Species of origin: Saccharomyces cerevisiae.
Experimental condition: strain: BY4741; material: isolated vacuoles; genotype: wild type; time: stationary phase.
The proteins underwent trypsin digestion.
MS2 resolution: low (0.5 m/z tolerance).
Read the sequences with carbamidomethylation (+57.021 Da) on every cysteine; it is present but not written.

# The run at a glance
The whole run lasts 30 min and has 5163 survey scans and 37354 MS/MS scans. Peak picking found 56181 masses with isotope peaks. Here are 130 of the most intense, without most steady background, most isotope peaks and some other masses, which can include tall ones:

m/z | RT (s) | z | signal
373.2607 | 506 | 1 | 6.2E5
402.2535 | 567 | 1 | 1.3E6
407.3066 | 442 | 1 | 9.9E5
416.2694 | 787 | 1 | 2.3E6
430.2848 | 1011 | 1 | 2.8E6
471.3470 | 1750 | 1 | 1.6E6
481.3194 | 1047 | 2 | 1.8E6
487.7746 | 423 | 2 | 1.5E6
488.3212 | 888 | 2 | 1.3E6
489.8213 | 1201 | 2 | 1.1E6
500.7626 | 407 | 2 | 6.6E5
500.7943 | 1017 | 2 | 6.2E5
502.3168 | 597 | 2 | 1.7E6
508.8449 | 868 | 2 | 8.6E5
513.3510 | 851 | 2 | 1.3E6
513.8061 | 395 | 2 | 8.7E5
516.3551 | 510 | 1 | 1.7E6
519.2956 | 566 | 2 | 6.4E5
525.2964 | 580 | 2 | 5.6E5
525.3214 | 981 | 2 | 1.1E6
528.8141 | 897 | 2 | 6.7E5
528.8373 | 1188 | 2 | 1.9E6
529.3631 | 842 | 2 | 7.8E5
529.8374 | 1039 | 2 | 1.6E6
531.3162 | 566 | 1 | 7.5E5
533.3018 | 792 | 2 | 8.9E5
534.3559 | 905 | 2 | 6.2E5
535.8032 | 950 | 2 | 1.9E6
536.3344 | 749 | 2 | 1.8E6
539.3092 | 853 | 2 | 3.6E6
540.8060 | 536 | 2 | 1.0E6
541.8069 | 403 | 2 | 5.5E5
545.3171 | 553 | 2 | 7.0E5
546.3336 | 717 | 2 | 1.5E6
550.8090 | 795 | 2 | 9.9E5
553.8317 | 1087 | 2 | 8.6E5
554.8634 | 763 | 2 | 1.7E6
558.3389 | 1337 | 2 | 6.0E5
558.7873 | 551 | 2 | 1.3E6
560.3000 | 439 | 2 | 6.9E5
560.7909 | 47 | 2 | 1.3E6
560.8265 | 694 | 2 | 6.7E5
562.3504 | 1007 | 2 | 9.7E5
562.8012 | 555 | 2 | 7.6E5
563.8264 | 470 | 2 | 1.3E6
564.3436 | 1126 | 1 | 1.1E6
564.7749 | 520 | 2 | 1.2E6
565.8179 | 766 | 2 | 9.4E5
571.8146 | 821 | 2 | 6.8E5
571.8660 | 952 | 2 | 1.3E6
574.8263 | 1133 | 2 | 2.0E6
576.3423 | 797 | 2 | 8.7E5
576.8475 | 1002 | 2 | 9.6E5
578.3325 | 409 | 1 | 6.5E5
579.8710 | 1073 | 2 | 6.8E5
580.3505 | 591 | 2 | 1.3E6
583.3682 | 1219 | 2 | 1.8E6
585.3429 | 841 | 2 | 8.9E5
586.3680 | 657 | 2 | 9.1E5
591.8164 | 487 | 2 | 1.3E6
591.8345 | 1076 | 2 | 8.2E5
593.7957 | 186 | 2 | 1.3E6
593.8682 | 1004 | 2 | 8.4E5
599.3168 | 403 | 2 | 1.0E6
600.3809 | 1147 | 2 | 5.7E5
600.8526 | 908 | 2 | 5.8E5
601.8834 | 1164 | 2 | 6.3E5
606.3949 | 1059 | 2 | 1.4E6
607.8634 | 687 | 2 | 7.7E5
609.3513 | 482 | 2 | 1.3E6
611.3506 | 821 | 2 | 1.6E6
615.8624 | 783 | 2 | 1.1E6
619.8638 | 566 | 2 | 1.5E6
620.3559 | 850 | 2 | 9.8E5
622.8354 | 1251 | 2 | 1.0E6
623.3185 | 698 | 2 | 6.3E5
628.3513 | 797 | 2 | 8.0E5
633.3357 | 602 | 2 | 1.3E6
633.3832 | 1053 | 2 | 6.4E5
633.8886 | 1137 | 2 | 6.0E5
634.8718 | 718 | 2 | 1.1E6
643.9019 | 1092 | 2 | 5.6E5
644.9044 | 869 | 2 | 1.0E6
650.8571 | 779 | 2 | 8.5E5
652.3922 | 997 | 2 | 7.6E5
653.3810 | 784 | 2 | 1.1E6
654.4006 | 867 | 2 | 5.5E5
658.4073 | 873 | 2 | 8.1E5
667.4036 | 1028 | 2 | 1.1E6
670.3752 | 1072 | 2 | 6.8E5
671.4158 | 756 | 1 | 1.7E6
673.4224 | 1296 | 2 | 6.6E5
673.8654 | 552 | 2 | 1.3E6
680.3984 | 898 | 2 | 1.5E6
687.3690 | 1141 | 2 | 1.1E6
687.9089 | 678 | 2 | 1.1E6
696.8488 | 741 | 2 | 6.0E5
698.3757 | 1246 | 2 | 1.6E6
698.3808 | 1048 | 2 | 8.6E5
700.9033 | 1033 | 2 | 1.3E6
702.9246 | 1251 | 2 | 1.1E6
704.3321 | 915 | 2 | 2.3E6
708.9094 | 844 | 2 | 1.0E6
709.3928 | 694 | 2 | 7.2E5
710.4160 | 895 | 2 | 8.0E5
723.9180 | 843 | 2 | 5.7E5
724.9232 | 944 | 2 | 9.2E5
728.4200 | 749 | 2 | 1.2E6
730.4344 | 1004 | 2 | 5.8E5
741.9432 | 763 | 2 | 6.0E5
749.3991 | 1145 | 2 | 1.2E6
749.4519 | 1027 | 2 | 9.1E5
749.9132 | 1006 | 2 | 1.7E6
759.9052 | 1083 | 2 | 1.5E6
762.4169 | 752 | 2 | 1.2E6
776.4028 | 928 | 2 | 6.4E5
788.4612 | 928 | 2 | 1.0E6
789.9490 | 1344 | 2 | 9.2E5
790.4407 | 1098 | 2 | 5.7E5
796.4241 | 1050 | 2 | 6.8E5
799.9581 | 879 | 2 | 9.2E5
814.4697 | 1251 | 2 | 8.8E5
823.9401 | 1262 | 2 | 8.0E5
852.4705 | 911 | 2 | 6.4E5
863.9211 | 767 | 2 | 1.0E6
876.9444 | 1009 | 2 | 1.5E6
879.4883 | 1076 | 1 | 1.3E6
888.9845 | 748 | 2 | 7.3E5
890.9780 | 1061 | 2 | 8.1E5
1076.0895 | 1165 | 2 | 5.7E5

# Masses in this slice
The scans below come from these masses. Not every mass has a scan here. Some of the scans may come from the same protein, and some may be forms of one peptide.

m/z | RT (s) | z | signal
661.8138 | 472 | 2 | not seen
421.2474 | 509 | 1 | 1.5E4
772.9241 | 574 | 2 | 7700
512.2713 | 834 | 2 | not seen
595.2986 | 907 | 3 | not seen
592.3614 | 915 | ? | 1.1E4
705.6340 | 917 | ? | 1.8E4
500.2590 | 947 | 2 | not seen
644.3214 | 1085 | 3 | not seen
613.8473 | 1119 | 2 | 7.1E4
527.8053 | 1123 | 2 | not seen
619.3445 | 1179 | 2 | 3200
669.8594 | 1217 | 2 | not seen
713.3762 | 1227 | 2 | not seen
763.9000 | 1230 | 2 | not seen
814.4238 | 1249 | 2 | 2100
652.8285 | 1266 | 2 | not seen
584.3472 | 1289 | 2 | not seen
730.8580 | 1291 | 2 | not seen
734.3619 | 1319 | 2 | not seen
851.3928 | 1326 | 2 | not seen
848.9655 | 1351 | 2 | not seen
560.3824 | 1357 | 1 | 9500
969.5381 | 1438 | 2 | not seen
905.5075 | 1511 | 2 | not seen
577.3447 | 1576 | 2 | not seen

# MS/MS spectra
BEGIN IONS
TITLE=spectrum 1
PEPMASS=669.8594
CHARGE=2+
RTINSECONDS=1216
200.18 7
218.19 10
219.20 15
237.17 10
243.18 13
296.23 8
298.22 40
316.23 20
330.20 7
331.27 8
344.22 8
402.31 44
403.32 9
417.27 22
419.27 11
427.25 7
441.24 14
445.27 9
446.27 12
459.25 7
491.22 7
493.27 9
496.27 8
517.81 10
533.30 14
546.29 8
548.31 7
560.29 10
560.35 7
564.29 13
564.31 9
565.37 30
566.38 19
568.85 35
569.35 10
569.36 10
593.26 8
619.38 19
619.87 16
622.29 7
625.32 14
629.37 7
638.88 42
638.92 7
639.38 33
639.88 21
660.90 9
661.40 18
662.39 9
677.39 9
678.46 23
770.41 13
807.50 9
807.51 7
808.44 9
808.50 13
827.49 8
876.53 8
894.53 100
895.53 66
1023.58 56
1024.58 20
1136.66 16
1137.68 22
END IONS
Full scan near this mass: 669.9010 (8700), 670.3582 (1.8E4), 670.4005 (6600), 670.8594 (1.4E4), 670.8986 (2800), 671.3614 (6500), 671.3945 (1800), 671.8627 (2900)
Shortlist:
1) TTLESELYAIAK (0.99)
Protein: V-type proton ATPase subunit a, vacuolar isoform (VPH1, P32563)
What each peak is: 218.19 y2+; 331.27 y3+; 402.31 y4+; 565.37 y5+; 678.46 y6+; 807.50 y7+; 894.53 y8+; 1023.58 y9+; 1136.66 y10+; 568.85 y10++; 619.38 y11++; 316.23 b3+; 445.27 b4+; 200.18 y2-H2O+; 548.31 y5-NH3+; 876.53 y8-H2O+; 298.22 b3-H2O+; 427.25 b4-H2O+; 417.27 a4+; 660.90 p-H2O++; 403.32 y4+ isotope; 895.53 y8+ isotope; 1024.58 y9+ isotope

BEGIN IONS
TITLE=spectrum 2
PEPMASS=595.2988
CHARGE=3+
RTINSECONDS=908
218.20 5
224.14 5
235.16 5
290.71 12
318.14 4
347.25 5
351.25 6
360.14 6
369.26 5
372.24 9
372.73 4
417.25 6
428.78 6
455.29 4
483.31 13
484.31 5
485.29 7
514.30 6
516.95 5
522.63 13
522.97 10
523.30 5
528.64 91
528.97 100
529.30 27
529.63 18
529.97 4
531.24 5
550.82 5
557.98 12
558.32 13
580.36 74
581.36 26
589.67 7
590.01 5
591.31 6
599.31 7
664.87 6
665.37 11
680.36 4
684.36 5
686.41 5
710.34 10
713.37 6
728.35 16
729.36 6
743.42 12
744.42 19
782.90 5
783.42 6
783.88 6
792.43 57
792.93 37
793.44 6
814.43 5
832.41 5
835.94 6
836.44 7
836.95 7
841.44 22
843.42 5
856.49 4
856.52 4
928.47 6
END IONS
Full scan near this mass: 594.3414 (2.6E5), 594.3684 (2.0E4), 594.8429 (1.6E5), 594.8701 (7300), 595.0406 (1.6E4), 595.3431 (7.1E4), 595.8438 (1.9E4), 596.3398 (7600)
Shortlist:
1) LSPGTIDDELYPHQAK (0.99)
Protein: V-type proton ATPase subunit a, vacuolar isoform (VPH1, P32563)
What each peak is: 218.20 y2+; 483.31 y4+; 580.36 y5+; 290.71 y5++; 743.42 y6+; 372.24 y6++; 856.52 y7+; 550.82 y9++; 664.87 y11++; 792.43 y14++; 528.97 y14+++; 835.94 y15++; 557.98 y15+++; 684.36 b7+; 928.47 b9+; 484.31 y4+ isotope; 581.36 y5+ isotope

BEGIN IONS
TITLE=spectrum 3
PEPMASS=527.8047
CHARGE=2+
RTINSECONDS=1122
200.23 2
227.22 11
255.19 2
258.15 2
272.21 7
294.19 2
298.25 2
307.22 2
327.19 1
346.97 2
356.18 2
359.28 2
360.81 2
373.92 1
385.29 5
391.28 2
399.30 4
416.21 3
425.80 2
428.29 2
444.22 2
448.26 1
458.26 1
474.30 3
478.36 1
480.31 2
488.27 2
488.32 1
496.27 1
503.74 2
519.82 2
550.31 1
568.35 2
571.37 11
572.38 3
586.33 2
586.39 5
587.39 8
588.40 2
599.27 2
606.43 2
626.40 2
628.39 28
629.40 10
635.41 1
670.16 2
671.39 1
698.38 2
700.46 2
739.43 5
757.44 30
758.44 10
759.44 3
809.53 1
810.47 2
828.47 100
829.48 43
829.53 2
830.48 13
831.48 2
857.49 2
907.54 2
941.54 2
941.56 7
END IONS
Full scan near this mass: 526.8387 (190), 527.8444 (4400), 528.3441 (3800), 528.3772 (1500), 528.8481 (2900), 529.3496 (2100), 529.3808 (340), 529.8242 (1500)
Shortlist:
1) LIAEGWIPR (0.99)
Protein: V-type proton ATPase subunit a, vacuolar isoform (VPH1, P32563)
What each peak is: 272.21 y2+; 385.29 y3+; 571.37 y4+; 628.39 y5+; 757.44 y6+; 828.47 y7+; 941.56 y8+; 227.22 b2+; 298.25 b3+; 739.43 y6-H2O+; 399.30 a4+; 572.38 y4+ isotope; 629.40 y5+ isotope; 758.44 y6+ isotope; 829.48 y7+ isotope

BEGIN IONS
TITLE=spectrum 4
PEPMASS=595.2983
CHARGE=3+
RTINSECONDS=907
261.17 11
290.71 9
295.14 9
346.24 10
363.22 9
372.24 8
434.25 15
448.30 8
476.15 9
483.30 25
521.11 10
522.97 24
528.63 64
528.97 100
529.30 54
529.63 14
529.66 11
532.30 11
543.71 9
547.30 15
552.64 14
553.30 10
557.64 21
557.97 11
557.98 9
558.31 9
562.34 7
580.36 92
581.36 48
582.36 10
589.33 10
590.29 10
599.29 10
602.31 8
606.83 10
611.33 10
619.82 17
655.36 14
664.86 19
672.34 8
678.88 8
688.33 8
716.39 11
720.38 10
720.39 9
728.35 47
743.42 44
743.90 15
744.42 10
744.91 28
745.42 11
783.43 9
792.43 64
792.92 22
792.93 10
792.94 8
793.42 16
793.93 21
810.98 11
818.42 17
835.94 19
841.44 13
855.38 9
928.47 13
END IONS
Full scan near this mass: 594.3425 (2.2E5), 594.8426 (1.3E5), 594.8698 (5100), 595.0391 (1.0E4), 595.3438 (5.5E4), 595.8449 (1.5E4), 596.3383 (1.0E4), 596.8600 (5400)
Same precursor as scan 2 and at about the same time. The peaks in common include that scan's y4+, y5+, y6+, y6++, y11++, y14++, y14+++ and y15++.
Shortlist:
1) LSPGTIDDELYPHQAK (0.99)
Protein: V-type proton ATPase subunit a, vacuolar isoform (VPH1, P32563)
What each peak is: 346.24 y3+; 483.30 y4+; 580.36 y5+; 743.42 y6+; 372.24 y6++; 664.86 y11++; 743.90 y13++; 792.43 y14++; 528.97 y14+++; 835.94 y15++; 928.47 b9+; 562.34 y5-H2O+

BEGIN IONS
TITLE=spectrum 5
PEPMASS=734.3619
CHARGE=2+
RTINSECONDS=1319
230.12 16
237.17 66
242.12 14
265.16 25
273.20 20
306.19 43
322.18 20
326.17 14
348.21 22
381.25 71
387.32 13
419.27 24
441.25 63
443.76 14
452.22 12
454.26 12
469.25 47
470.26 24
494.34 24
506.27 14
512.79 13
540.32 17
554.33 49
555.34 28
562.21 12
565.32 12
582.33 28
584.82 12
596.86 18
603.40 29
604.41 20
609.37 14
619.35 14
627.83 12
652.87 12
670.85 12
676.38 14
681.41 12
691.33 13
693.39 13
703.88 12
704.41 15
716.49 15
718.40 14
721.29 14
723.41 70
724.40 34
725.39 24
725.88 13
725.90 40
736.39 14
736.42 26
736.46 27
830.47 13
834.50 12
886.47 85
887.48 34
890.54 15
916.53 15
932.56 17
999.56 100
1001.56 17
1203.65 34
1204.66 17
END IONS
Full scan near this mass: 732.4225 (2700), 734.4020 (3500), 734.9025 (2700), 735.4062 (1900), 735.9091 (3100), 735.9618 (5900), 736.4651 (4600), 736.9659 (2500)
Shortlist:
1) YTGFLYNDIFSK (0.99)
Protein: V-type proton ATPase subunit a, vacuolar isoform (VPH1, P32563)
What each peak is: 381.25 y3+; 494.34 y4+; 609.37 y5+; 723.41 y6+; 886.47 y7+; 443.76 y7++; 999.56 y8+; 1203.65 y10+; 652.87 y11++; 265.16 b2+; 322.18 b3+; 469.25 b4+; 582.33 b5+; 237.17 a2+; 441.25 a4+; 554.33 a5+; 724.40 y6+ isotope; 887.48 y7+ isotope; 1204.66 y10+ isotope

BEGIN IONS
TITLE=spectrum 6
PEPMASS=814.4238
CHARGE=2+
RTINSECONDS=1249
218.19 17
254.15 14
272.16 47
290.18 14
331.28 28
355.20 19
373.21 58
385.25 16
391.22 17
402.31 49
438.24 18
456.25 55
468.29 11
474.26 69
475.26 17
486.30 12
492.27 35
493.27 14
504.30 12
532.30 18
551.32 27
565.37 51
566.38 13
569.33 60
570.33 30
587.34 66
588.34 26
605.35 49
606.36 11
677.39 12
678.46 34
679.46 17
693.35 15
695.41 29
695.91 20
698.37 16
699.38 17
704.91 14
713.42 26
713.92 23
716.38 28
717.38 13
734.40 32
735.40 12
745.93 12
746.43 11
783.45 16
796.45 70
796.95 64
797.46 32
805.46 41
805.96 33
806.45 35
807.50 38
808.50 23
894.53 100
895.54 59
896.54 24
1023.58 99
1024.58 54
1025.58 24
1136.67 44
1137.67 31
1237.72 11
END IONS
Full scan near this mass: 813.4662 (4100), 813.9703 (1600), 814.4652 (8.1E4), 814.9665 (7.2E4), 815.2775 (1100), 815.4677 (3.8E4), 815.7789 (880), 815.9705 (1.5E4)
Compared with scan 1, the neutral mass is about 289.13 Da heavier. Shared peaks include scan 1's y3+, y4+, y5+, y6+, y7+, y8+, y9+ and y10+. Shifted by that mass, divided by the ion's charge: that scan's b3+ to 605.35 (b6+ here), b4+ to 734.40 (b7+ here), y10++ to 713.42 (y13++ here).
Shortlist:
1) TTSTTLESELYAIAK (0.99)
Protein: V-type proton ATPase subunit a, vacuolar isoform (VPH1, P32563)
What each peak is: 218.19 y2+; 331.28 y3+; 402.31 y4+; 565.37 y5+; 678.46 y6+; 807.50 y7+; 894.53 y8+; 1023.58 y9+; 1136.67 y10+; 1237.72 y11+; 713.42 y13++; 290.18 b3+; 391.22 b4+; 492.27 b5+; 605.35 b6+; 734.40 b7+; 385.25 y4-NH3+; 272.16 b3-H2O+; 373.21 b4-H2O+; 474.26 b5-H2O+; 587.34 b6-H2O+; 716.38 b7-H2O+; 805.46 p-H2O++; 475.26 b5-H2O+ isotope; 493.27 b5+ isotope; 566.38 y5+ isotope; 588.34 b6-H2O+ isotope; 606.36 b6+ isotope; 679.46 y6+ isotope; 717.38 b7-H2O+ isotope; 735.40 b7+ isotope; 808.50 y7+ isotope; 895.54 y8+ isotope; 1024.58 y9+ isotope; 1137.67 y10+ isotope

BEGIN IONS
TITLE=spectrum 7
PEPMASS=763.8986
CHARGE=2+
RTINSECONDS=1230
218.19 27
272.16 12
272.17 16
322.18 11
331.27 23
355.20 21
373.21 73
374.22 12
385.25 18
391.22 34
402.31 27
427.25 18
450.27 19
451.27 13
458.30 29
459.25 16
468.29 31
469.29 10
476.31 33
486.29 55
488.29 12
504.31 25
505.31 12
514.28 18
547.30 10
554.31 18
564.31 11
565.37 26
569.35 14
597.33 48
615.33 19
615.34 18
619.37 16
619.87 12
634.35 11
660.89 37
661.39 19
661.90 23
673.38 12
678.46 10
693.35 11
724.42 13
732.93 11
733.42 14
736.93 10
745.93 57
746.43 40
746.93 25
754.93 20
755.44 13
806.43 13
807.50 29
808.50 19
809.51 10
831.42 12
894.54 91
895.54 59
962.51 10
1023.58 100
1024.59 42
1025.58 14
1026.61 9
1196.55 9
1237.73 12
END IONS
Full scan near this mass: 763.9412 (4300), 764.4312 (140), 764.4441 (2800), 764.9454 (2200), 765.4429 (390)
Against scan 6, this peptide measures about 101.05 Da lighter. Shared peaks include scan 6's y3+, y4+, y5+, y6+, y7+, y8+, y9+ and y11+. Shifted by that mass: that scan's b5+ to 391.22 (b4+ here), b6+ to 504.31 (b5+ here).
Shortlist:
1) TSTTLESELYAIAK (0.99)
Protein: V-type proton ATPase subunit a, vacuolar isoform (VPH1, P32563)
What each peak is: 218.19 y2+; 331.27 y3+; 402.31 y4+; 565.37 y5+; 678.46 y6+; 807.50 y7+; 894.54 y8+; 1023.58 y9+; 1237.73 y11+; 619.37 y11++; 391.22 b4+; 504.31 b5+; 962.51 b9+; 1196.55 b11+; 385.25 y4-NH3+; 547.30 y5-H2O+; 272.17 b3-H2O+; 373.21 b4-H2O+; 486.29 b5-H2O+; 615.33 b6-H2O+; 831.42 b8-H2O+; 476.31 a5+; 754.93 p-H2O++; 374.22 b4-H2O+ isotope; 895.54 y8+ isotope; 1024.59 y9+ isotope

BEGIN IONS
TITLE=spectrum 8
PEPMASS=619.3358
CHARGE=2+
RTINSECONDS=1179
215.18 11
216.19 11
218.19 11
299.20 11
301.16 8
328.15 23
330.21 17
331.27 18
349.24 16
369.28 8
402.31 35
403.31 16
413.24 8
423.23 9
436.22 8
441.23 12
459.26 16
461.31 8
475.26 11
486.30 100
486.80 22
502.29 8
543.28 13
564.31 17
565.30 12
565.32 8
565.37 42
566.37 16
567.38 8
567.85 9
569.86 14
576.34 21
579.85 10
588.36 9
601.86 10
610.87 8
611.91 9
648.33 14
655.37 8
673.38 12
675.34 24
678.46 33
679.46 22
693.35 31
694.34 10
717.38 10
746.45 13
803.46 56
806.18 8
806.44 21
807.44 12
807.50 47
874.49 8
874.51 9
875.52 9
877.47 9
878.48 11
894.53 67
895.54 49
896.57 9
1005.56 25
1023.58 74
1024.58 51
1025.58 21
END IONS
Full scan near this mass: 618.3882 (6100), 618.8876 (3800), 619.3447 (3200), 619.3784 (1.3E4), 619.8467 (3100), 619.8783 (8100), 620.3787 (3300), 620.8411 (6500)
Compared with scan 1, this peptide measures about 101.05 Da lighter. Recurring here: scan 1's y2+, y3+, y4+, y5+, y6+, y7+, y8+ and y9+. Moved by the same mass: scan 1's b3+ to 215.18 (b2+ here).
Shortlist:
1) TLESELYAIAK (0.99)
Protein: V-type proton ATPase subunit a, vacuolar isoform (VPH1, P32563)
What each peak is: 218.19 y2+; 331.27 y3+; 402.31 y4+; 565.37 y5+; 678.46 y6+; 807.50 y7+; 894.53 y8+; 1023.58 y9+; 215.18 b2+; 673.38 b6+; 877.47 y8-NH3+; 1005.56 y9-H2O+; 413.24 b4-H2O+; 655.37 b6-H2O+; 566.37 y5+ isotope; 895.54 y8+ isotope; 1024.58 y9+ isotope

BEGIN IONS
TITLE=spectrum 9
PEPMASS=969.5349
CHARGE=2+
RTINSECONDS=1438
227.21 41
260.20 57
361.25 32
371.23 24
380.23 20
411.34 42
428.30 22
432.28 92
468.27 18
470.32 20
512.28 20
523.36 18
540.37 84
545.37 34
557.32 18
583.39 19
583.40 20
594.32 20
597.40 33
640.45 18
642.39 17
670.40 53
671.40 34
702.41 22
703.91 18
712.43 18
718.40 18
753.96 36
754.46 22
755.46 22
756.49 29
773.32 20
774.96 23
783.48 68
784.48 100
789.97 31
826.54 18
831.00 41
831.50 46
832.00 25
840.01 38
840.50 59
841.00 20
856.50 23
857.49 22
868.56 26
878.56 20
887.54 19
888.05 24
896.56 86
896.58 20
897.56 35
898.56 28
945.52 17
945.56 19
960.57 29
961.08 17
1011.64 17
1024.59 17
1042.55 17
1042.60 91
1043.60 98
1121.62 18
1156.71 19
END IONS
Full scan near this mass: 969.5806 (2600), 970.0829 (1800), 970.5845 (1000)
Shortlist:
1) ILIAEGWIPRDELATLQ (0.99)
Protein: V-type proton ATPase subunit a, vacuolar isoform (VPH1, P32563)
What each peak is: 260.20 y2+; 361.25 y3+; 432.28 y4+; 545.37 y5+; 945.56 y8+; 1042.60 y9+; 856.50 y15++; 227.21 b2+; 411.34 b4+; 540.37 b5+; 597.40 b6+; 783.48 b7+; 896.56 b8+; 753.96 b13++; 840.01 b15++; 1024.59 y9-H2O+; 878.56 b8-H2O+; 755.46 a7+; 868.56 a8+; 960.57 p-H2O++

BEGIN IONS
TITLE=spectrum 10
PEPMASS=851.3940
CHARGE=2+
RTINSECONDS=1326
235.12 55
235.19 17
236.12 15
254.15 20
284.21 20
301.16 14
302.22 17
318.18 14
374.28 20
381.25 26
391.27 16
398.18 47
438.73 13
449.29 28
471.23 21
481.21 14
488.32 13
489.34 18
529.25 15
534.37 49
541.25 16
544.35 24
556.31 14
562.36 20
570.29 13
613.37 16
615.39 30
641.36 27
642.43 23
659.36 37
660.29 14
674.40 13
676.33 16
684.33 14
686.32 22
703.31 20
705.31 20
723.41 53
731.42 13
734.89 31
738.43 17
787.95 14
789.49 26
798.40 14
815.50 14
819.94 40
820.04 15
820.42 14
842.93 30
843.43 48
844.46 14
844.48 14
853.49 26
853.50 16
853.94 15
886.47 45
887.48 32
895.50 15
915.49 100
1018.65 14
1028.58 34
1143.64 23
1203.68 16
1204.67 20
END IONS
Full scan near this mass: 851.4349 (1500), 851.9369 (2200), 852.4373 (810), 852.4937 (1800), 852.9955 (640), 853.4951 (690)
Relative to scan 5, the neutral mass is about 234.06 Da heavier. Shared peaks include scan 5's y3+, y6+, y7+ and y10+. Moved by the same mass: that scan's b3+ to 556.31 (b5+ here), b4+ to 703.31 (b6+ here).
Shortlist:
1) SM(+15.99)YTGFLYNDIFSK (0.99)
Protein: V-type proton ATPase subunit a, vacuolar isoform (VPH1, P32563)
What each peak is: 381.25 y3+; 723.41 y6+; 886.47 y7+; 1203.68 y10+; 235.12 b2+; 398.18 b3+; 556.31 b5+; 703.31 b6+; 481.21 b4-H2O+; 798.40 b7-H2O+; 471.23 a4+; 887.48 y7+ isotope

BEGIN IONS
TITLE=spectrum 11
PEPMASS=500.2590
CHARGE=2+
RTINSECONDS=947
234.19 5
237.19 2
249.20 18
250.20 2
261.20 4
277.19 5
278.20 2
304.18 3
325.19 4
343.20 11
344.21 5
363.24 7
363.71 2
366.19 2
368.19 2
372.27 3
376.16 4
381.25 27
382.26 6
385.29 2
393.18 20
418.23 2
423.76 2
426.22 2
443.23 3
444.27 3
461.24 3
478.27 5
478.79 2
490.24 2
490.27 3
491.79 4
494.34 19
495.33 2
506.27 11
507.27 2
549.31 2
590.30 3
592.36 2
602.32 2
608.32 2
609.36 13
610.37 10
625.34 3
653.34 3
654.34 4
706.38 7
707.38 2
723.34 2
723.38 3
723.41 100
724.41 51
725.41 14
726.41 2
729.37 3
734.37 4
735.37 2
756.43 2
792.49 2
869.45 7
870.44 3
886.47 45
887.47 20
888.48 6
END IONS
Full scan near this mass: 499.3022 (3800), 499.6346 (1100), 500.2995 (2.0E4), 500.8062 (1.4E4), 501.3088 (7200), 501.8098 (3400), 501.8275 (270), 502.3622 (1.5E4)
Relative to scan 5, this peptide measures about 468.21 Da lighter. Shared peaks include scan 5's y3+, y4+, y5+, y6+ and y7+.
Shortlist:
1) LYNDIFSK (0.99)
Protein: V-type proton ATPase subunit a, vacuolar isoform (VPH1, P32563) (or a close relative)
What each peak is: 234.19 y2+; 381.25 y3+; 494.34 y4+; 609.36 y5+; 723.41 y6+; 886.47 y7+; 277.19 b2+; 506.27 b4+; 592.36 y5-NH3+; 706.38 y6-NH3+; 869.45 y7-NH3+; 249.20 a2+; 478.27 a4+; 382.26 y3+ isotope; 495.33 y4+ isotope; 507.27 b4+ isotope; 707.38 y6-NH3+ isotope; 724.41 y6+ isotope; 870.44 y7-NH3+ isotope; 887.47 y7+ isotope

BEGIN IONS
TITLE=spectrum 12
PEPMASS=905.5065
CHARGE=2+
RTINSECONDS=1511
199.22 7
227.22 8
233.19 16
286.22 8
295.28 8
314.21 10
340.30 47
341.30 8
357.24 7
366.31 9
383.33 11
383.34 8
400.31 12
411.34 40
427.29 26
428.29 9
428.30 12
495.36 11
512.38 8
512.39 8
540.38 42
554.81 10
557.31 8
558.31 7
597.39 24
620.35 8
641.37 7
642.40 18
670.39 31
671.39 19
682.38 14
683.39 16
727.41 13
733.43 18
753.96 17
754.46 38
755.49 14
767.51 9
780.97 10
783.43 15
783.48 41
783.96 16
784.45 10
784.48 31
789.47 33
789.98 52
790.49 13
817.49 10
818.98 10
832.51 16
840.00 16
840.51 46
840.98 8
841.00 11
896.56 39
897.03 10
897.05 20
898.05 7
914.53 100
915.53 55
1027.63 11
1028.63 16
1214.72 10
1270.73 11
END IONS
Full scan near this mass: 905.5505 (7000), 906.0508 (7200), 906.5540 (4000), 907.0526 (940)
Compared with scan 9, this peptide measures about 128.06 Da lighter. The peaks in common include scan 9's b2+, b4+, b5+, b6+, b7+ and b13++. Moved by the same mass: scan 9's y3+ to 233.19 (y2+ here), y8+ to 817.49 (y7+ here), y9+ to 914.53 (y8+ here).
Shortlist:
1) ILIAEGWIPRDELATL (0.99)
Protein: V-type proton ATPase subunit a, vacuolar isoform (VPH1, P32563)
What each peak is: 233.19 y2+; 817.49 y7+; 914.53 y8+; 1027.63 y9+; 1270.73 y11+; 227.22 b2+; 340.30 b3+; 411.34 b4+; 540.38 b5+; 597.39 b6+; 783.48 b7+; 753.96 b13++; 789.47 b14++; 286.22 y3-H2O+; 400.31 y4-NH3+; 199.22 a2+; 383.33 a4+; 512.38 a5+; 840.00 b15++ or y15-H2O++; 915.53 y8+ isotope

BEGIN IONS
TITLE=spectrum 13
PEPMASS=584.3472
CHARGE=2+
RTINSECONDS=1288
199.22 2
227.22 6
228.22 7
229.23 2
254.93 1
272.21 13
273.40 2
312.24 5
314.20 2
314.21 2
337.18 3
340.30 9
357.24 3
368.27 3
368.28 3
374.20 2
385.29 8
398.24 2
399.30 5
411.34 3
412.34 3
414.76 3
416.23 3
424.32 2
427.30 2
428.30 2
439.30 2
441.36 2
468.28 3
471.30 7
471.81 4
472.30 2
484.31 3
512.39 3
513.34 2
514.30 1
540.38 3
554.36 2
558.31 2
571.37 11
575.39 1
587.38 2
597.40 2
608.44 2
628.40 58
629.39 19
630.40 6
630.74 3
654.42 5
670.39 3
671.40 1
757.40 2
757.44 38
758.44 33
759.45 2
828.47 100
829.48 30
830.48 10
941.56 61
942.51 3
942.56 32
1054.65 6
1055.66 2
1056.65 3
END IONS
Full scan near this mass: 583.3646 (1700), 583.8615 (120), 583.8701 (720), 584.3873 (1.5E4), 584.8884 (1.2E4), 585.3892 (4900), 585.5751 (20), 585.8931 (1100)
Against scan 3, the neutral mass is about 113.09 Da heavier. The peaks in common include that scan's b2+, y2+, y3+, y4+, y5+, y6+, y7+ and y8+. Shifted by that mass: scan 3's b3+ to 411.34 (b4+ here).
Shortlist:
1) ILIAEGWIPR (0.99)
Protein: V-type proton ATPase subunit a, vacuolar isoform (VPH1, P32563)
What each peak is: 272.21 y2+; 385.29 y3+; 571.37 y4+; 628.40 y5+; 757.44 y6+; 828.47 y7+; 414.76 y7++; 941.56 y8+; 471.30 y8++; 1054.65 y9+; 227.22 b2+; 340.30 b3+; 411.34 b4+; 540.38 b5+; 597.40 b6+; 368.28 y3-NH3+; 312.24 a3+; 512.39 a5+; 629.39 y5+ isotope; 829.48 y7+ isotope; 942.51 y8+ isotope; 1055.66 y9+ isotope

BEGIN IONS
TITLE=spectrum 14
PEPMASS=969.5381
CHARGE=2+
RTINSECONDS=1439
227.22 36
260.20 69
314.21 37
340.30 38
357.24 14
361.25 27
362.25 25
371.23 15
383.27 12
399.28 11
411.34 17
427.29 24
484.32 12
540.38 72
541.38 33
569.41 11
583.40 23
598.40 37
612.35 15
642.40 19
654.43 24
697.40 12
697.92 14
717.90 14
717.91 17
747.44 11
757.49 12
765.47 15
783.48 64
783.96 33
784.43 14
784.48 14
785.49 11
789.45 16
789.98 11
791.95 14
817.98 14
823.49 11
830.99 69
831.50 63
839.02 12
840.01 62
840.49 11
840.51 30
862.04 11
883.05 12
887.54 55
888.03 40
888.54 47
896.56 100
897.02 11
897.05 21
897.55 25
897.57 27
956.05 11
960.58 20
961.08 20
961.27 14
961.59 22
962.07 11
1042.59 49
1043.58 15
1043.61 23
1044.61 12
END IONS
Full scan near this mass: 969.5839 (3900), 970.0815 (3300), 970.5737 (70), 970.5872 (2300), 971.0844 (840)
The same precursor as scan 9 and at about the same time. Shared peaks include scan 9's b4+, b5+, b7+, b8+, b15++, y2+, y3+ and y9+.
Shortlist:
1) ILIAEGWIPRDELATLQ (0.99)
Protein: V-type proton ATPase subunit a, vacuolar isoform (VPH1, P32563)
What each peak is: 260.20 y2+; 361.25 y3+; 789.45 y7+; 1042.59 y9+; 227.22 b2+; 340.30 b3+; 411.34 b4+; 540.38 b5+; 783.48 b7+; 896.56 b8+; 840.01 b15++; 765.47 b7-H2O+; 383.27 a4+; 569.41 a6+; 960.58 p-H2O++; 541.38 b5+ isotope; 1043.58 y9+ isotope

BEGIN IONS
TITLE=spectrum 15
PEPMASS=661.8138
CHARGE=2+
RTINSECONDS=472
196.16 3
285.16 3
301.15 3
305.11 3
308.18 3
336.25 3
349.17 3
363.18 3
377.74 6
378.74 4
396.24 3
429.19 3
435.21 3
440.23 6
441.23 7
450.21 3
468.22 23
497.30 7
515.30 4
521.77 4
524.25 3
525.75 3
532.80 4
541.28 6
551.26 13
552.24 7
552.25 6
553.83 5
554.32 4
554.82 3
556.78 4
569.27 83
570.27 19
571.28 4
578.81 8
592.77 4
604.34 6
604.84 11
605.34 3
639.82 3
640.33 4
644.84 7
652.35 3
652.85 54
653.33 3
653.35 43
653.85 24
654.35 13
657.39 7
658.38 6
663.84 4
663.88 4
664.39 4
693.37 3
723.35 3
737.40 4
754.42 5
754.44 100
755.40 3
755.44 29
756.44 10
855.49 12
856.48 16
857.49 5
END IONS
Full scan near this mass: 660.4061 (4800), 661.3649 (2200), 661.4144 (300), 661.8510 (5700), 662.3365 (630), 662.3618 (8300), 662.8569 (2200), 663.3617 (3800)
Shortlist:
1) DTNHTPPTFHR (0.99)
Protein: V-type proton ATPase subunit a, vacuolar isoform (VPH1, P32563)
What each peak is: 657.39 y5+; 754.44 y6+; 855.49 y7+; 468.22 b4+; 569.27 b5+; 441.23 y3-H2O+; 640.33 y5-NH3+; 737.40 y6-NH3+; 450.21 b4-H2O+; 551.26 b5-H2O+; 440.23 a4+; 541.28 a5+; 652.85 p-H2O++; 570.27 b5+ isotope; 755.40 y6+ isotope

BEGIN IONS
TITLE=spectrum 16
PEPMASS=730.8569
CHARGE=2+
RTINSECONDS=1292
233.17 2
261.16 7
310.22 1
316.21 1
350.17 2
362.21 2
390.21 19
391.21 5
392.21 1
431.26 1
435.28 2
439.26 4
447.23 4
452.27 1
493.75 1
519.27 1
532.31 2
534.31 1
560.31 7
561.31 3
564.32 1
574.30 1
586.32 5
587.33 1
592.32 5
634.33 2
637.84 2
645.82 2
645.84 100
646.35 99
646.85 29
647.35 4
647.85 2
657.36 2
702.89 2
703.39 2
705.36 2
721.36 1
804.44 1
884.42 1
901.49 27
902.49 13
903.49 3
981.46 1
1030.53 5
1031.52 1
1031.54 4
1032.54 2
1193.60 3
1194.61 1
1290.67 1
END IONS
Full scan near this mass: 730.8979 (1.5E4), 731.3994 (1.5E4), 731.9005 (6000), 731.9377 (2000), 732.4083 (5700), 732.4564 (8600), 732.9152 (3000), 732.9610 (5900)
Shortlist:
1) GLPYEPFAFEYK (0.90)
Protein: V-type proton ATPase subunit a, vacuolar isoform (VPH1, P32563)
What each peak is: 310.22 y2+; 439.26 y3+; 586.32 y4+; 901.49 y7+; 1030.53 y8+; 1193.60 y9+; 645.84 y10++; 560.31 b5+; 561.31 b5+ isotope; 587.33 y4+ isotope; 902.49 y7+ isotope; 1031.52 y8+ isotope; 1194.61 y9+ isotope

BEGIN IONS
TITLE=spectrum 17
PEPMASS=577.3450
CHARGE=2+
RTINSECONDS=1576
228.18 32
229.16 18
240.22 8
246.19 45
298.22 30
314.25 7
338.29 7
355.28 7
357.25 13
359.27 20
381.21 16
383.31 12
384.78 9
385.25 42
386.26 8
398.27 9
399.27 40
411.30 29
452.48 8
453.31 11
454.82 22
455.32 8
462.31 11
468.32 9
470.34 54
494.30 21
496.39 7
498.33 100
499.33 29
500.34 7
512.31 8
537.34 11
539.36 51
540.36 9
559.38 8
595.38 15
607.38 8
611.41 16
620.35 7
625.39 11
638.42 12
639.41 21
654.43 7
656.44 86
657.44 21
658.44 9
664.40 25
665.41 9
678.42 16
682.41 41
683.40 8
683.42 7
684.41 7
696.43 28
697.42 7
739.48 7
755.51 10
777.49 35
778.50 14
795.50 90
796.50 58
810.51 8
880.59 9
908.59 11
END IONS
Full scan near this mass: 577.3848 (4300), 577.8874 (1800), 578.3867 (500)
Shortlist:
1) LGIDVPSIIQV (0.99)
Protein: V-type proton ATPase subunit a, vacuolar isoform (VPH1, P32563)
What each peak is: 246.19 y2+; 359.27 y3+; 559.38 y5+; 656.44 y6+; 755.51 y7+; 399.27 b4+; 498.33 b5+; 595.38 b6+; 682.41 b7+; 795.50 b8+; 908.59 b9+; 228.18 y2-H2O+; 455.32 y4-NH3+; 638.42 y6-H2O+; 639.41 y6-NH3+; 381.21 b4-H2O+; 664.40 b7-H2O+; 777.49 b8-H2O+; 654.43 a7+; 880.59 a9+; 499.33 b5+ isotope; 657.44 y6+ isotope; 665.41 b7-H2O+ isotope; 683.40 b7+ isotope; 778.50 b8-H2O+ isotope; 796.50 b8+ isotope

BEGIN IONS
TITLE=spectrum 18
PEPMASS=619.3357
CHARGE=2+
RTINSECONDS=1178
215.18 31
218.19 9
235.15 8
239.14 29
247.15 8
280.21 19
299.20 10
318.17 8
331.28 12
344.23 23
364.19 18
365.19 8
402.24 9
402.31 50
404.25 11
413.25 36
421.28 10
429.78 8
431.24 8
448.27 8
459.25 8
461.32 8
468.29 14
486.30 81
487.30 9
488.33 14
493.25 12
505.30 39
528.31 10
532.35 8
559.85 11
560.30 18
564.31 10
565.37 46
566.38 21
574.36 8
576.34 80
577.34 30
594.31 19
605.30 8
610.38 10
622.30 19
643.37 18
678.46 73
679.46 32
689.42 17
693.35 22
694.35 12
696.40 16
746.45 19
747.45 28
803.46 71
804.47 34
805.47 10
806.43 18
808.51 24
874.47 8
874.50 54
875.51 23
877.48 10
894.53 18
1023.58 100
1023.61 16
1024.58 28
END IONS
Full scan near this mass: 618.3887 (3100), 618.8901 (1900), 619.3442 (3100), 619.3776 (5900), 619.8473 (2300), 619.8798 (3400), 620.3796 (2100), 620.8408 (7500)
The same precursor as scan 8 and at about the same time. The peaks in common include that scan's b2+, y2+, y3+, y4+, y5+, y6+, y8+ and y9+.
Shortlist:
1) TLESELYAIAK (0.99)
Protein: V-type proton ATPase subunit a, vacuolar isoform (VPH1, P32563)
What each peak is: 218.19 y2+; 331.28 y3+; 402.31 y4+; 565.37 y5+; 678.46 y6+; 404.25 y7++; 894.53 y8+; 1023.58 y9+; 215.18 b2+; 344.23 b3+; 431.24 b4+; 560.30 b5+; 877.48 y8-NH3+; 413.25 b4-H2O+; 610.38 p-H2O++; 566.38 y5+ isotope; 679.46 y6+ isotope

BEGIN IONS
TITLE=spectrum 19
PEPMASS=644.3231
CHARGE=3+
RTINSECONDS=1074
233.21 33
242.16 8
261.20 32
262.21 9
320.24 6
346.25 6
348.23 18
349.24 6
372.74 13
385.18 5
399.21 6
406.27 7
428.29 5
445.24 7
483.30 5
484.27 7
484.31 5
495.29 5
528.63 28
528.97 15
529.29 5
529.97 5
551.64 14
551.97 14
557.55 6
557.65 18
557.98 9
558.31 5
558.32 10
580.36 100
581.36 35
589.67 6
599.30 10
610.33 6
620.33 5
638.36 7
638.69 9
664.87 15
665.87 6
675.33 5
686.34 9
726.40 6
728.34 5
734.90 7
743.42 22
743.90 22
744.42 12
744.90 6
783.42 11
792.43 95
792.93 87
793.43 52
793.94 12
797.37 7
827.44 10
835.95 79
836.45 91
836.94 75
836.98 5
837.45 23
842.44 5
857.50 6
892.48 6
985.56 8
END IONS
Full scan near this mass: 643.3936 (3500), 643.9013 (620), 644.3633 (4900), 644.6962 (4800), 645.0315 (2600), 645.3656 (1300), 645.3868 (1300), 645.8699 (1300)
Relative to scan 2, the neutral mass is about 147.07 Da heavier. Shared peaks include that scan's y4+, y5+, y6+, y11++, y14++, y14+++, y15++ and y15+++.
Shortlist:
1) FLSPGTIDDELYPHQAK (0.99)
Protein: V-type proton ATPase subunit a, vacuolar isoform (VPH1, P32563)
What each peak is: 346.25 y3+; 483.30 y4+; 242.16 y4++; 580.36 y5+; 743.42 y6+; 985.56 y8+; 664.87 y11++; 743.90 y13++; 792.43 y14++; 528.97 y14+++; 835.95 y15++; 557.65 y15+++; 892.48 y16++; 261.20 b2+; 348.23 b3+; 445.24 b4+; 857.50 b15++; 726.40 y6-NH3+; 599.30 y10-H2O++; 783.42 y14-H2O++; 233.21 a2+; 320.24 a3+; 638.69 p-H2O+++; 581.36 y5+ isotope

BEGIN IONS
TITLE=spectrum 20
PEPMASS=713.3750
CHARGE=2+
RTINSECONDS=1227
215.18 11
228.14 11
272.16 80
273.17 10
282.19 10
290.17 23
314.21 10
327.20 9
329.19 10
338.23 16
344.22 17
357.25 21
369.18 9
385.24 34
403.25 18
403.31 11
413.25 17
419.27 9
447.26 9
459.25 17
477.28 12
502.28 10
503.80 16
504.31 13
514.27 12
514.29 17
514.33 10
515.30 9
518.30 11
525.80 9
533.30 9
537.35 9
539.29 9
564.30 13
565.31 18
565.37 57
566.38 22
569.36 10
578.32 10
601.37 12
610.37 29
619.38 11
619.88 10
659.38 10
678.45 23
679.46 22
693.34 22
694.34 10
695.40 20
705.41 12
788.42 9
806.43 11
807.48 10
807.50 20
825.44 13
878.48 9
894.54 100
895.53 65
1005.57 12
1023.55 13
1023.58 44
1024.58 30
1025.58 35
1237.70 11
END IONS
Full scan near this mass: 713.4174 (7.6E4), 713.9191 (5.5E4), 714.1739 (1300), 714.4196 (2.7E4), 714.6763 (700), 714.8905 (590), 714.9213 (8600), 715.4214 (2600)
Against scan 1, this peptide measures about 87.03 Da heavier. Recurring here: scan 1's y5+, y6+, y7+, y8+ and y9+. Moved by the same mass: scan 1's b3+ to 403.25 (b4+ here).
Shortlist:
1) STTLESELYAIAK (0.99)
Protein: V-type proton ATPase subunit a, vacuolar isoform (VPH1, P32563)
What each peak is: 565.37 y5+; 678.45 y6+; 807.50 y7+; 894.54 y8+; 1023.58 y9+; 1237.70 y11+; 290.17 b3+; 403.25 b4+; 314.21 y3-NH3+; 1005.57 y9-H2O+; 272.16 b3-H2O+; 385.24 b4-H2O+; 514.29 b5-H2O+; 601.37 b6-H2O+; 504.31 a5+; 619.38 b6+ or y11++; 566.38 y5+ isotope; 895.53 y8+ isotope

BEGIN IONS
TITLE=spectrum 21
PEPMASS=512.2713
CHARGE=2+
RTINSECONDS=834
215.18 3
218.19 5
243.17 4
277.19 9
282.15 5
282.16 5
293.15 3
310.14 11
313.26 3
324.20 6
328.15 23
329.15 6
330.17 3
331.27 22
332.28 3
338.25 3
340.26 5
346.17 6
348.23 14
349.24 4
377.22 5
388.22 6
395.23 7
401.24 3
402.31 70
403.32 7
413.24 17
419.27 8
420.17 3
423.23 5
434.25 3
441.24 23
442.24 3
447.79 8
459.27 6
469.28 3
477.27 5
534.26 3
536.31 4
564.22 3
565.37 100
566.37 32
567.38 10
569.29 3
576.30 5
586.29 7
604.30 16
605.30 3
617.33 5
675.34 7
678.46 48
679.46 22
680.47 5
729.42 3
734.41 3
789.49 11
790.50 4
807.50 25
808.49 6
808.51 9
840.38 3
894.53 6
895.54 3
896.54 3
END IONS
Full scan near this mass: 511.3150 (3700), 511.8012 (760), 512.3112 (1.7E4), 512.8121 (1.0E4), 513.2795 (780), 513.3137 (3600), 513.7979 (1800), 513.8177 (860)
Compared with scan 18, this peptide measures about 214.13 Da lighter. Shared peaks include that scan's y2+, y3+, y4+, y5+, y6+ and y8+. Moved by the same mass: that scan's b5+ to 346.17 (b3+ here).
Shortlist:
1) ESELYAIAK (0.99)
Protein: V-type proton ATPase subunit a, vacuolar isoform (VPH1, P32563)
What each peak is: 218.19 y2+; 331.27 y3+; 402.31 y4+; 565.37 y5+; 678.46 y6+; 807.50 y7+; 894.53 y8+; 447.79 y8++; 346.17 b3+; 459.27 b4+; 313.26 y3-H2O+; 789.49 y7-H2O+; 328.15 b3-H2O+; 441.24 b4-H2O+; 604.30 b5-H2O+; 675.34 b6-H2O+; 403.32 y4+ isotope; 442.24 b4-H2O+ isotope; 566.37 y5+ isotope; 605.30 b5-H2O+ isotope; 679.46 y6+ isotope; 808.49 y7+ isotope; 895.54 y8+ isotope

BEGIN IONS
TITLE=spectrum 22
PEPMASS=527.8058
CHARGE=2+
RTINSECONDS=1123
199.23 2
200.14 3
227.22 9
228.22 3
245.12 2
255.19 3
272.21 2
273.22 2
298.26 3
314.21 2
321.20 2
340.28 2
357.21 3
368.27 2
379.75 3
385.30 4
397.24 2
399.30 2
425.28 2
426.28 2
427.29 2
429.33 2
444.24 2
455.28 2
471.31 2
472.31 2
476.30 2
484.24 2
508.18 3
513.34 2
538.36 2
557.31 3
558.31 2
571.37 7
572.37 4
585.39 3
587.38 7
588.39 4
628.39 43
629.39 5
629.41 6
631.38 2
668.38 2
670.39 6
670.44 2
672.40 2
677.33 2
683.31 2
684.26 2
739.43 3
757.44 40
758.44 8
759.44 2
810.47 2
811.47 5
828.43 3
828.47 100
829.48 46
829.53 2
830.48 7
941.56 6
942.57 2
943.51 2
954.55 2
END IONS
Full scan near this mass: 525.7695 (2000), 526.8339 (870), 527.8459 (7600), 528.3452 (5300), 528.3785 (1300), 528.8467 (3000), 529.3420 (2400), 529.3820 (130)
The same precursor as scan 3 and at about the same time. The peaks in common include scan 3's b3+, y2+, y3+, y4+, y5+, y6+, y7+ and y8+.
Shortlist:
1) LIAEGWIPR (0.99)
Protein: V-type proton ATPase subunit a, vacuolar isoform (VPH1, P32563)
What each peak is: 272.21 y2+; 385.30 y3+; 571.37 y4+; 628.39 y5+; 757.44 y6+; 828.47 y7+; 941.56 y8+; 471.31 y8++; 227.22 b2+; 298.26 b3+; 484.24 b5+; 670.39 b6+; 255.19 y2-NH3+; 368.27 y3-NH3+; 739.43 y6-H2O+; 811.47 y7-NH3+; 199.23 a2+; 629.39 y5+ isotope; 758.44 y6+ isotope; 829.48 y7+ isotope; 942.57 y8+ isotope

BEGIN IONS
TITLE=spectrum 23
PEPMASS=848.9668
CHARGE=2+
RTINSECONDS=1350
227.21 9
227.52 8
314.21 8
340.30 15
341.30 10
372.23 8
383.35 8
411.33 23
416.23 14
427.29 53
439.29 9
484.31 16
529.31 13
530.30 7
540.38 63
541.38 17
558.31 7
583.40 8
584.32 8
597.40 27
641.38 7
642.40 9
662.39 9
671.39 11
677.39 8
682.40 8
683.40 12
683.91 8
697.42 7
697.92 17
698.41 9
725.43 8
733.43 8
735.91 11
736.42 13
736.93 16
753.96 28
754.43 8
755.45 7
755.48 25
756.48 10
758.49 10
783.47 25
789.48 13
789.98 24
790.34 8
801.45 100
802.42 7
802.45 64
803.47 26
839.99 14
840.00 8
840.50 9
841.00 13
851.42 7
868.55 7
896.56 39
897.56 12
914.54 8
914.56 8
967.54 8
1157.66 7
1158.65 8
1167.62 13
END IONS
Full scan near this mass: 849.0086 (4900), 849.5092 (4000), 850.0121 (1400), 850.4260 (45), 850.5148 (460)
Against scan 12, the neutral mass is about 113.08 Da lighter. Recurring here: scan 12's b2+, b3+, b4+, b5+, b6+, b7+, b13++ and b14++. Moved by the same mass: scan 12's y8+ to 801.45 (y7+ here), y9+ to 914.54 (y8+ here), y11+ to 1157.66 (y10+ here).
Shortlist:
1) ILIAEGWIPRDELAT (0.99)
Protein: V-type proton ATPase subunit a, vacuolar isoform (VPH1, P32563)
What each peak is: 801.45 y7+; 914.54 y8+; 1157.66 y10+; 735.91 y13++; 227.21 b2+; 340.30 b3+; 411.33 b4+; 540.38 b5+; 597.40 b6+; 783.47 b7+; 896.56 b8+; 697.42 b12++; 753.96 b13++; 789.48 b14++; 416.23 y4-NH3+; 383.35 a4+; 755.48 a7+; 868.55 a8+; 839.99 p-H2O++; 541.38 b5+ isotope; 802.42 y7+ isotope; 897.56 b8+ isotope

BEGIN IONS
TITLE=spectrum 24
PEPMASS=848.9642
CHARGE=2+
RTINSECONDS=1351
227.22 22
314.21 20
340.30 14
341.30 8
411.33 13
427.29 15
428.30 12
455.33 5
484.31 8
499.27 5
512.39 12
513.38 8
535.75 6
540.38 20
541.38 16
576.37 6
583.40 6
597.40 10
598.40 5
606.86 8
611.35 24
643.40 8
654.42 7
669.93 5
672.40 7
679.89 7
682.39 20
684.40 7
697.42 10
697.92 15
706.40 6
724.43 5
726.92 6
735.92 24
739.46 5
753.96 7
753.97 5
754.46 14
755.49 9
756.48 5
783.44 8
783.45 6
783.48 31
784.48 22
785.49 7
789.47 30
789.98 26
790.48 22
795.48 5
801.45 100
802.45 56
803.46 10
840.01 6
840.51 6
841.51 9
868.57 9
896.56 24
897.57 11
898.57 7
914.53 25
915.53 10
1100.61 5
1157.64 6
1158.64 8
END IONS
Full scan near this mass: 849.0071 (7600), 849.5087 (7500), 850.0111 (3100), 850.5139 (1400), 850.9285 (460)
The same precursor as scan 23 and at about the same time. Shared peaks include scan 23's b8+, b12++, b13++, b14++, y7+, y8+, y10+ and y13++.
Shortlist:
1) ILIAEGWIPRDELAT (0.99)
Protein: V-type proton ATPase subunit a, vacuolar isoform (VPH1, P32563)
What each peak is: 801.45 y7+; 914.53 y8+; 1100.61 y9+; 1157.64 y10+; 735.92 y13++; 227.22 b2+; 340.30 b3+; 411.33 b4+; 540.38 b5+; 597.40 b6+; 783.48 b7+; 896.56 b8+; 697.42 b12++; 753.96 b13++; 789.47 b14++; 726.92 y13-H2O++; 512.39 a5+; 868.57 a8+; 840.01 p-H2O++; 598.40 b6+ isotope; 802.45 y7+ isotope; 897.57 b8+ isotope; 915.53 y8+ isotope

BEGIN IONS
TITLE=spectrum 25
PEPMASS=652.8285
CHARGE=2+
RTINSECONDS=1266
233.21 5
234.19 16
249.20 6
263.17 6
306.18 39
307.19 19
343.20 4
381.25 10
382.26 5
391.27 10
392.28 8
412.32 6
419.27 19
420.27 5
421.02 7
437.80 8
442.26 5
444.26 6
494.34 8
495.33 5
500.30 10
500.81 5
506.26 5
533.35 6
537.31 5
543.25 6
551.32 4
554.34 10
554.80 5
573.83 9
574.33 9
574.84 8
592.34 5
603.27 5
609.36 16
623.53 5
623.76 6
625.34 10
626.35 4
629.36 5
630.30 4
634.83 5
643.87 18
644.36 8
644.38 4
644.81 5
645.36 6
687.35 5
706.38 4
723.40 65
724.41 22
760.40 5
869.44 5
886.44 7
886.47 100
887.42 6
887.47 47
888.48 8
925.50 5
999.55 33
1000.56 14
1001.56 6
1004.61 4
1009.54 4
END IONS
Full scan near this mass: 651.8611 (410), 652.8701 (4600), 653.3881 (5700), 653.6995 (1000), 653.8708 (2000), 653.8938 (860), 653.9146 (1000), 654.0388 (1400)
Compared with scan 5, the neutral mass is about 163.07 Da lighter. Recurring here: that scan's y3+, y4+, y5+, y6+, y7+ and y8+. Moved by the same mass: scan 5's b4+ to 306.18 (b3+ here), b5+ to 419.27 (b4+ here).
Shortlist:
1) TGFLYNDIFSK (0.99)
Protein: V-type proton ATPase subunit a, vacuolar isoform (VPH1, P32563)
What each peak is: 234.19 y2+; 381.25 y3+; 494.34 y4+; 609.36 y5+; 723.40 y6+; 886.47 y7+; 999.55 y8+; 500.30 y8++; 573.83 y9++; 306.18 b3+; 419.27 b4+; 592.34 y5-NH3+; 706.38 y6-NH3+; 869.44 y7-NH3+; 391.27 a4+; 554.34 a5+; 643.87 p-H2O++; 420.27 b4+ isotope; 724.41 y6+ isotope; 887.42 y7+ isotope; 1000.56 y8+ isotope

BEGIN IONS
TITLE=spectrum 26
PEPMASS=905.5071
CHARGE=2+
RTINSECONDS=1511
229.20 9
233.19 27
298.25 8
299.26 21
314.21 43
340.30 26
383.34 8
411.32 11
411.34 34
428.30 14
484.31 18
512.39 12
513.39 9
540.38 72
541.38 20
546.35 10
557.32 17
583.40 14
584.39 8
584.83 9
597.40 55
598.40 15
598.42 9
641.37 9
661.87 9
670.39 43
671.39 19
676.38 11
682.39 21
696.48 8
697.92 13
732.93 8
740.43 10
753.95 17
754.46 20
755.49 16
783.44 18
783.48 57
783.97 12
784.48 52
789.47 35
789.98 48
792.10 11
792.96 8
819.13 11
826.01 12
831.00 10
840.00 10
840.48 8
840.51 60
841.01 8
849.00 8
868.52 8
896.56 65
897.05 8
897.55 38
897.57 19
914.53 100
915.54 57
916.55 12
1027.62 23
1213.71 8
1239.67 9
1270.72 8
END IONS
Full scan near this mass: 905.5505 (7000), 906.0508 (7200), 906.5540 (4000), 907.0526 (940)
The same precursor as scan 12 and at about the same time. The peaks in common include that scan's b6+, b7+, b13++, b14++, y2+, y8+, y9+ and y11+.
Shortlist:
1) ILIAEGWIPRDELATL (0.99)
Protein: V-type proton ATPase subunit a, vacuolar isoform (VPH1, P32563)
What each peak is: 233.19 y2+; 546.35 y5+; 914.53 y8+; 1027.62 y9+; 1213.71 y10+; 1270.72 y11+; 849.00 y15++; 340.30 b3+; 411.34 b4+; 540.38 b5+; 597.40 b6+; 783.48 b7+; 753.95 b13++; 789.47 b14++; 383.34 a4+; 512.39 a5+; 868.52 a8+; 840.00 b15++ or y15-H2O++; 541.38 b5+ isotope; 598.40 b6+ isotope; 915.54 y8+ isotope

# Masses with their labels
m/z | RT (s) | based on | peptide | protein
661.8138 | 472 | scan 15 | DTNHTPPTFHR | VPH1
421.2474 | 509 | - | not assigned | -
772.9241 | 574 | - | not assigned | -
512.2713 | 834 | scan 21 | ESELYAIAK | VPH1
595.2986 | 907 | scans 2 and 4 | LSPGTIDDELYPHQAK | VPH1
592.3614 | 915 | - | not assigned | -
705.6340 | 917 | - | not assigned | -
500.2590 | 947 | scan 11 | LYNDIFSK | VPH1 (or a close relative)
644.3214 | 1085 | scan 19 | FLSPGTIDDELYPHQAK | VPH1
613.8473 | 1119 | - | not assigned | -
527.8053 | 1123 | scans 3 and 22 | LIAEGWIPR | VPH1
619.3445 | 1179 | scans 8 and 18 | TLESELYAIAK | VPH1
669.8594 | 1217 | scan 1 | TTLESELYAIAK | VPH1
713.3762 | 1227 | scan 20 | STTLESELYAIAK | VPH1
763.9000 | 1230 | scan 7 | TSTTLESELYAIAK | VPH1
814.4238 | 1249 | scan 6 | TTSTTLESELYAIAK | VPH1
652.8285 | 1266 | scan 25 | TGFLYNDIFSK | VPH1
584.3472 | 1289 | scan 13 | ILIAEGWIPR | VPH1
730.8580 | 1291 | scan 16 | GLPYEPFAFEYK | VPH1
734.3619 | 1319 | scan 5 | YTGFLYNDIFSK | VPH1
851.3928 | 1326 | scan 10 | SM(+15.99)YTGFLYNDIFSK | VPH1
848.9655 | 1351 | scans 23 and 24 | ILIAEGWIPRDELAT | VPH1
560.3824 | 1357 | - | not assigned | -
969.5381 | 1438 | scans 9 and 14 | ILIAEGWIPRDELATLQ | VPH1
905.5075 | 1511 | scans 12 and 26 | ILIAEGWIPRDELATL | VPH1
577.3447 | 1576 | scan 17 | LGIDVPSIIQV | VPH1

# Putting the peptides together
- Scans 1, 2, 3, 4, 5, 6, 7, 8, 9, 10, 11, 12, 13, 14, 15, 16, 17, 18, 19, 20, 21, 22, 23, 24, 25 and 26: 20 peptides of V-type proton ATPase subunit a, vacuolar isoform (VPH1, P32563). These scans cover residues 290-304, 334-350, 360-370, 372-382, 472-485, 616-632 and 814-825 of its 840 residues. 1 of the peptides could also come from a close relative.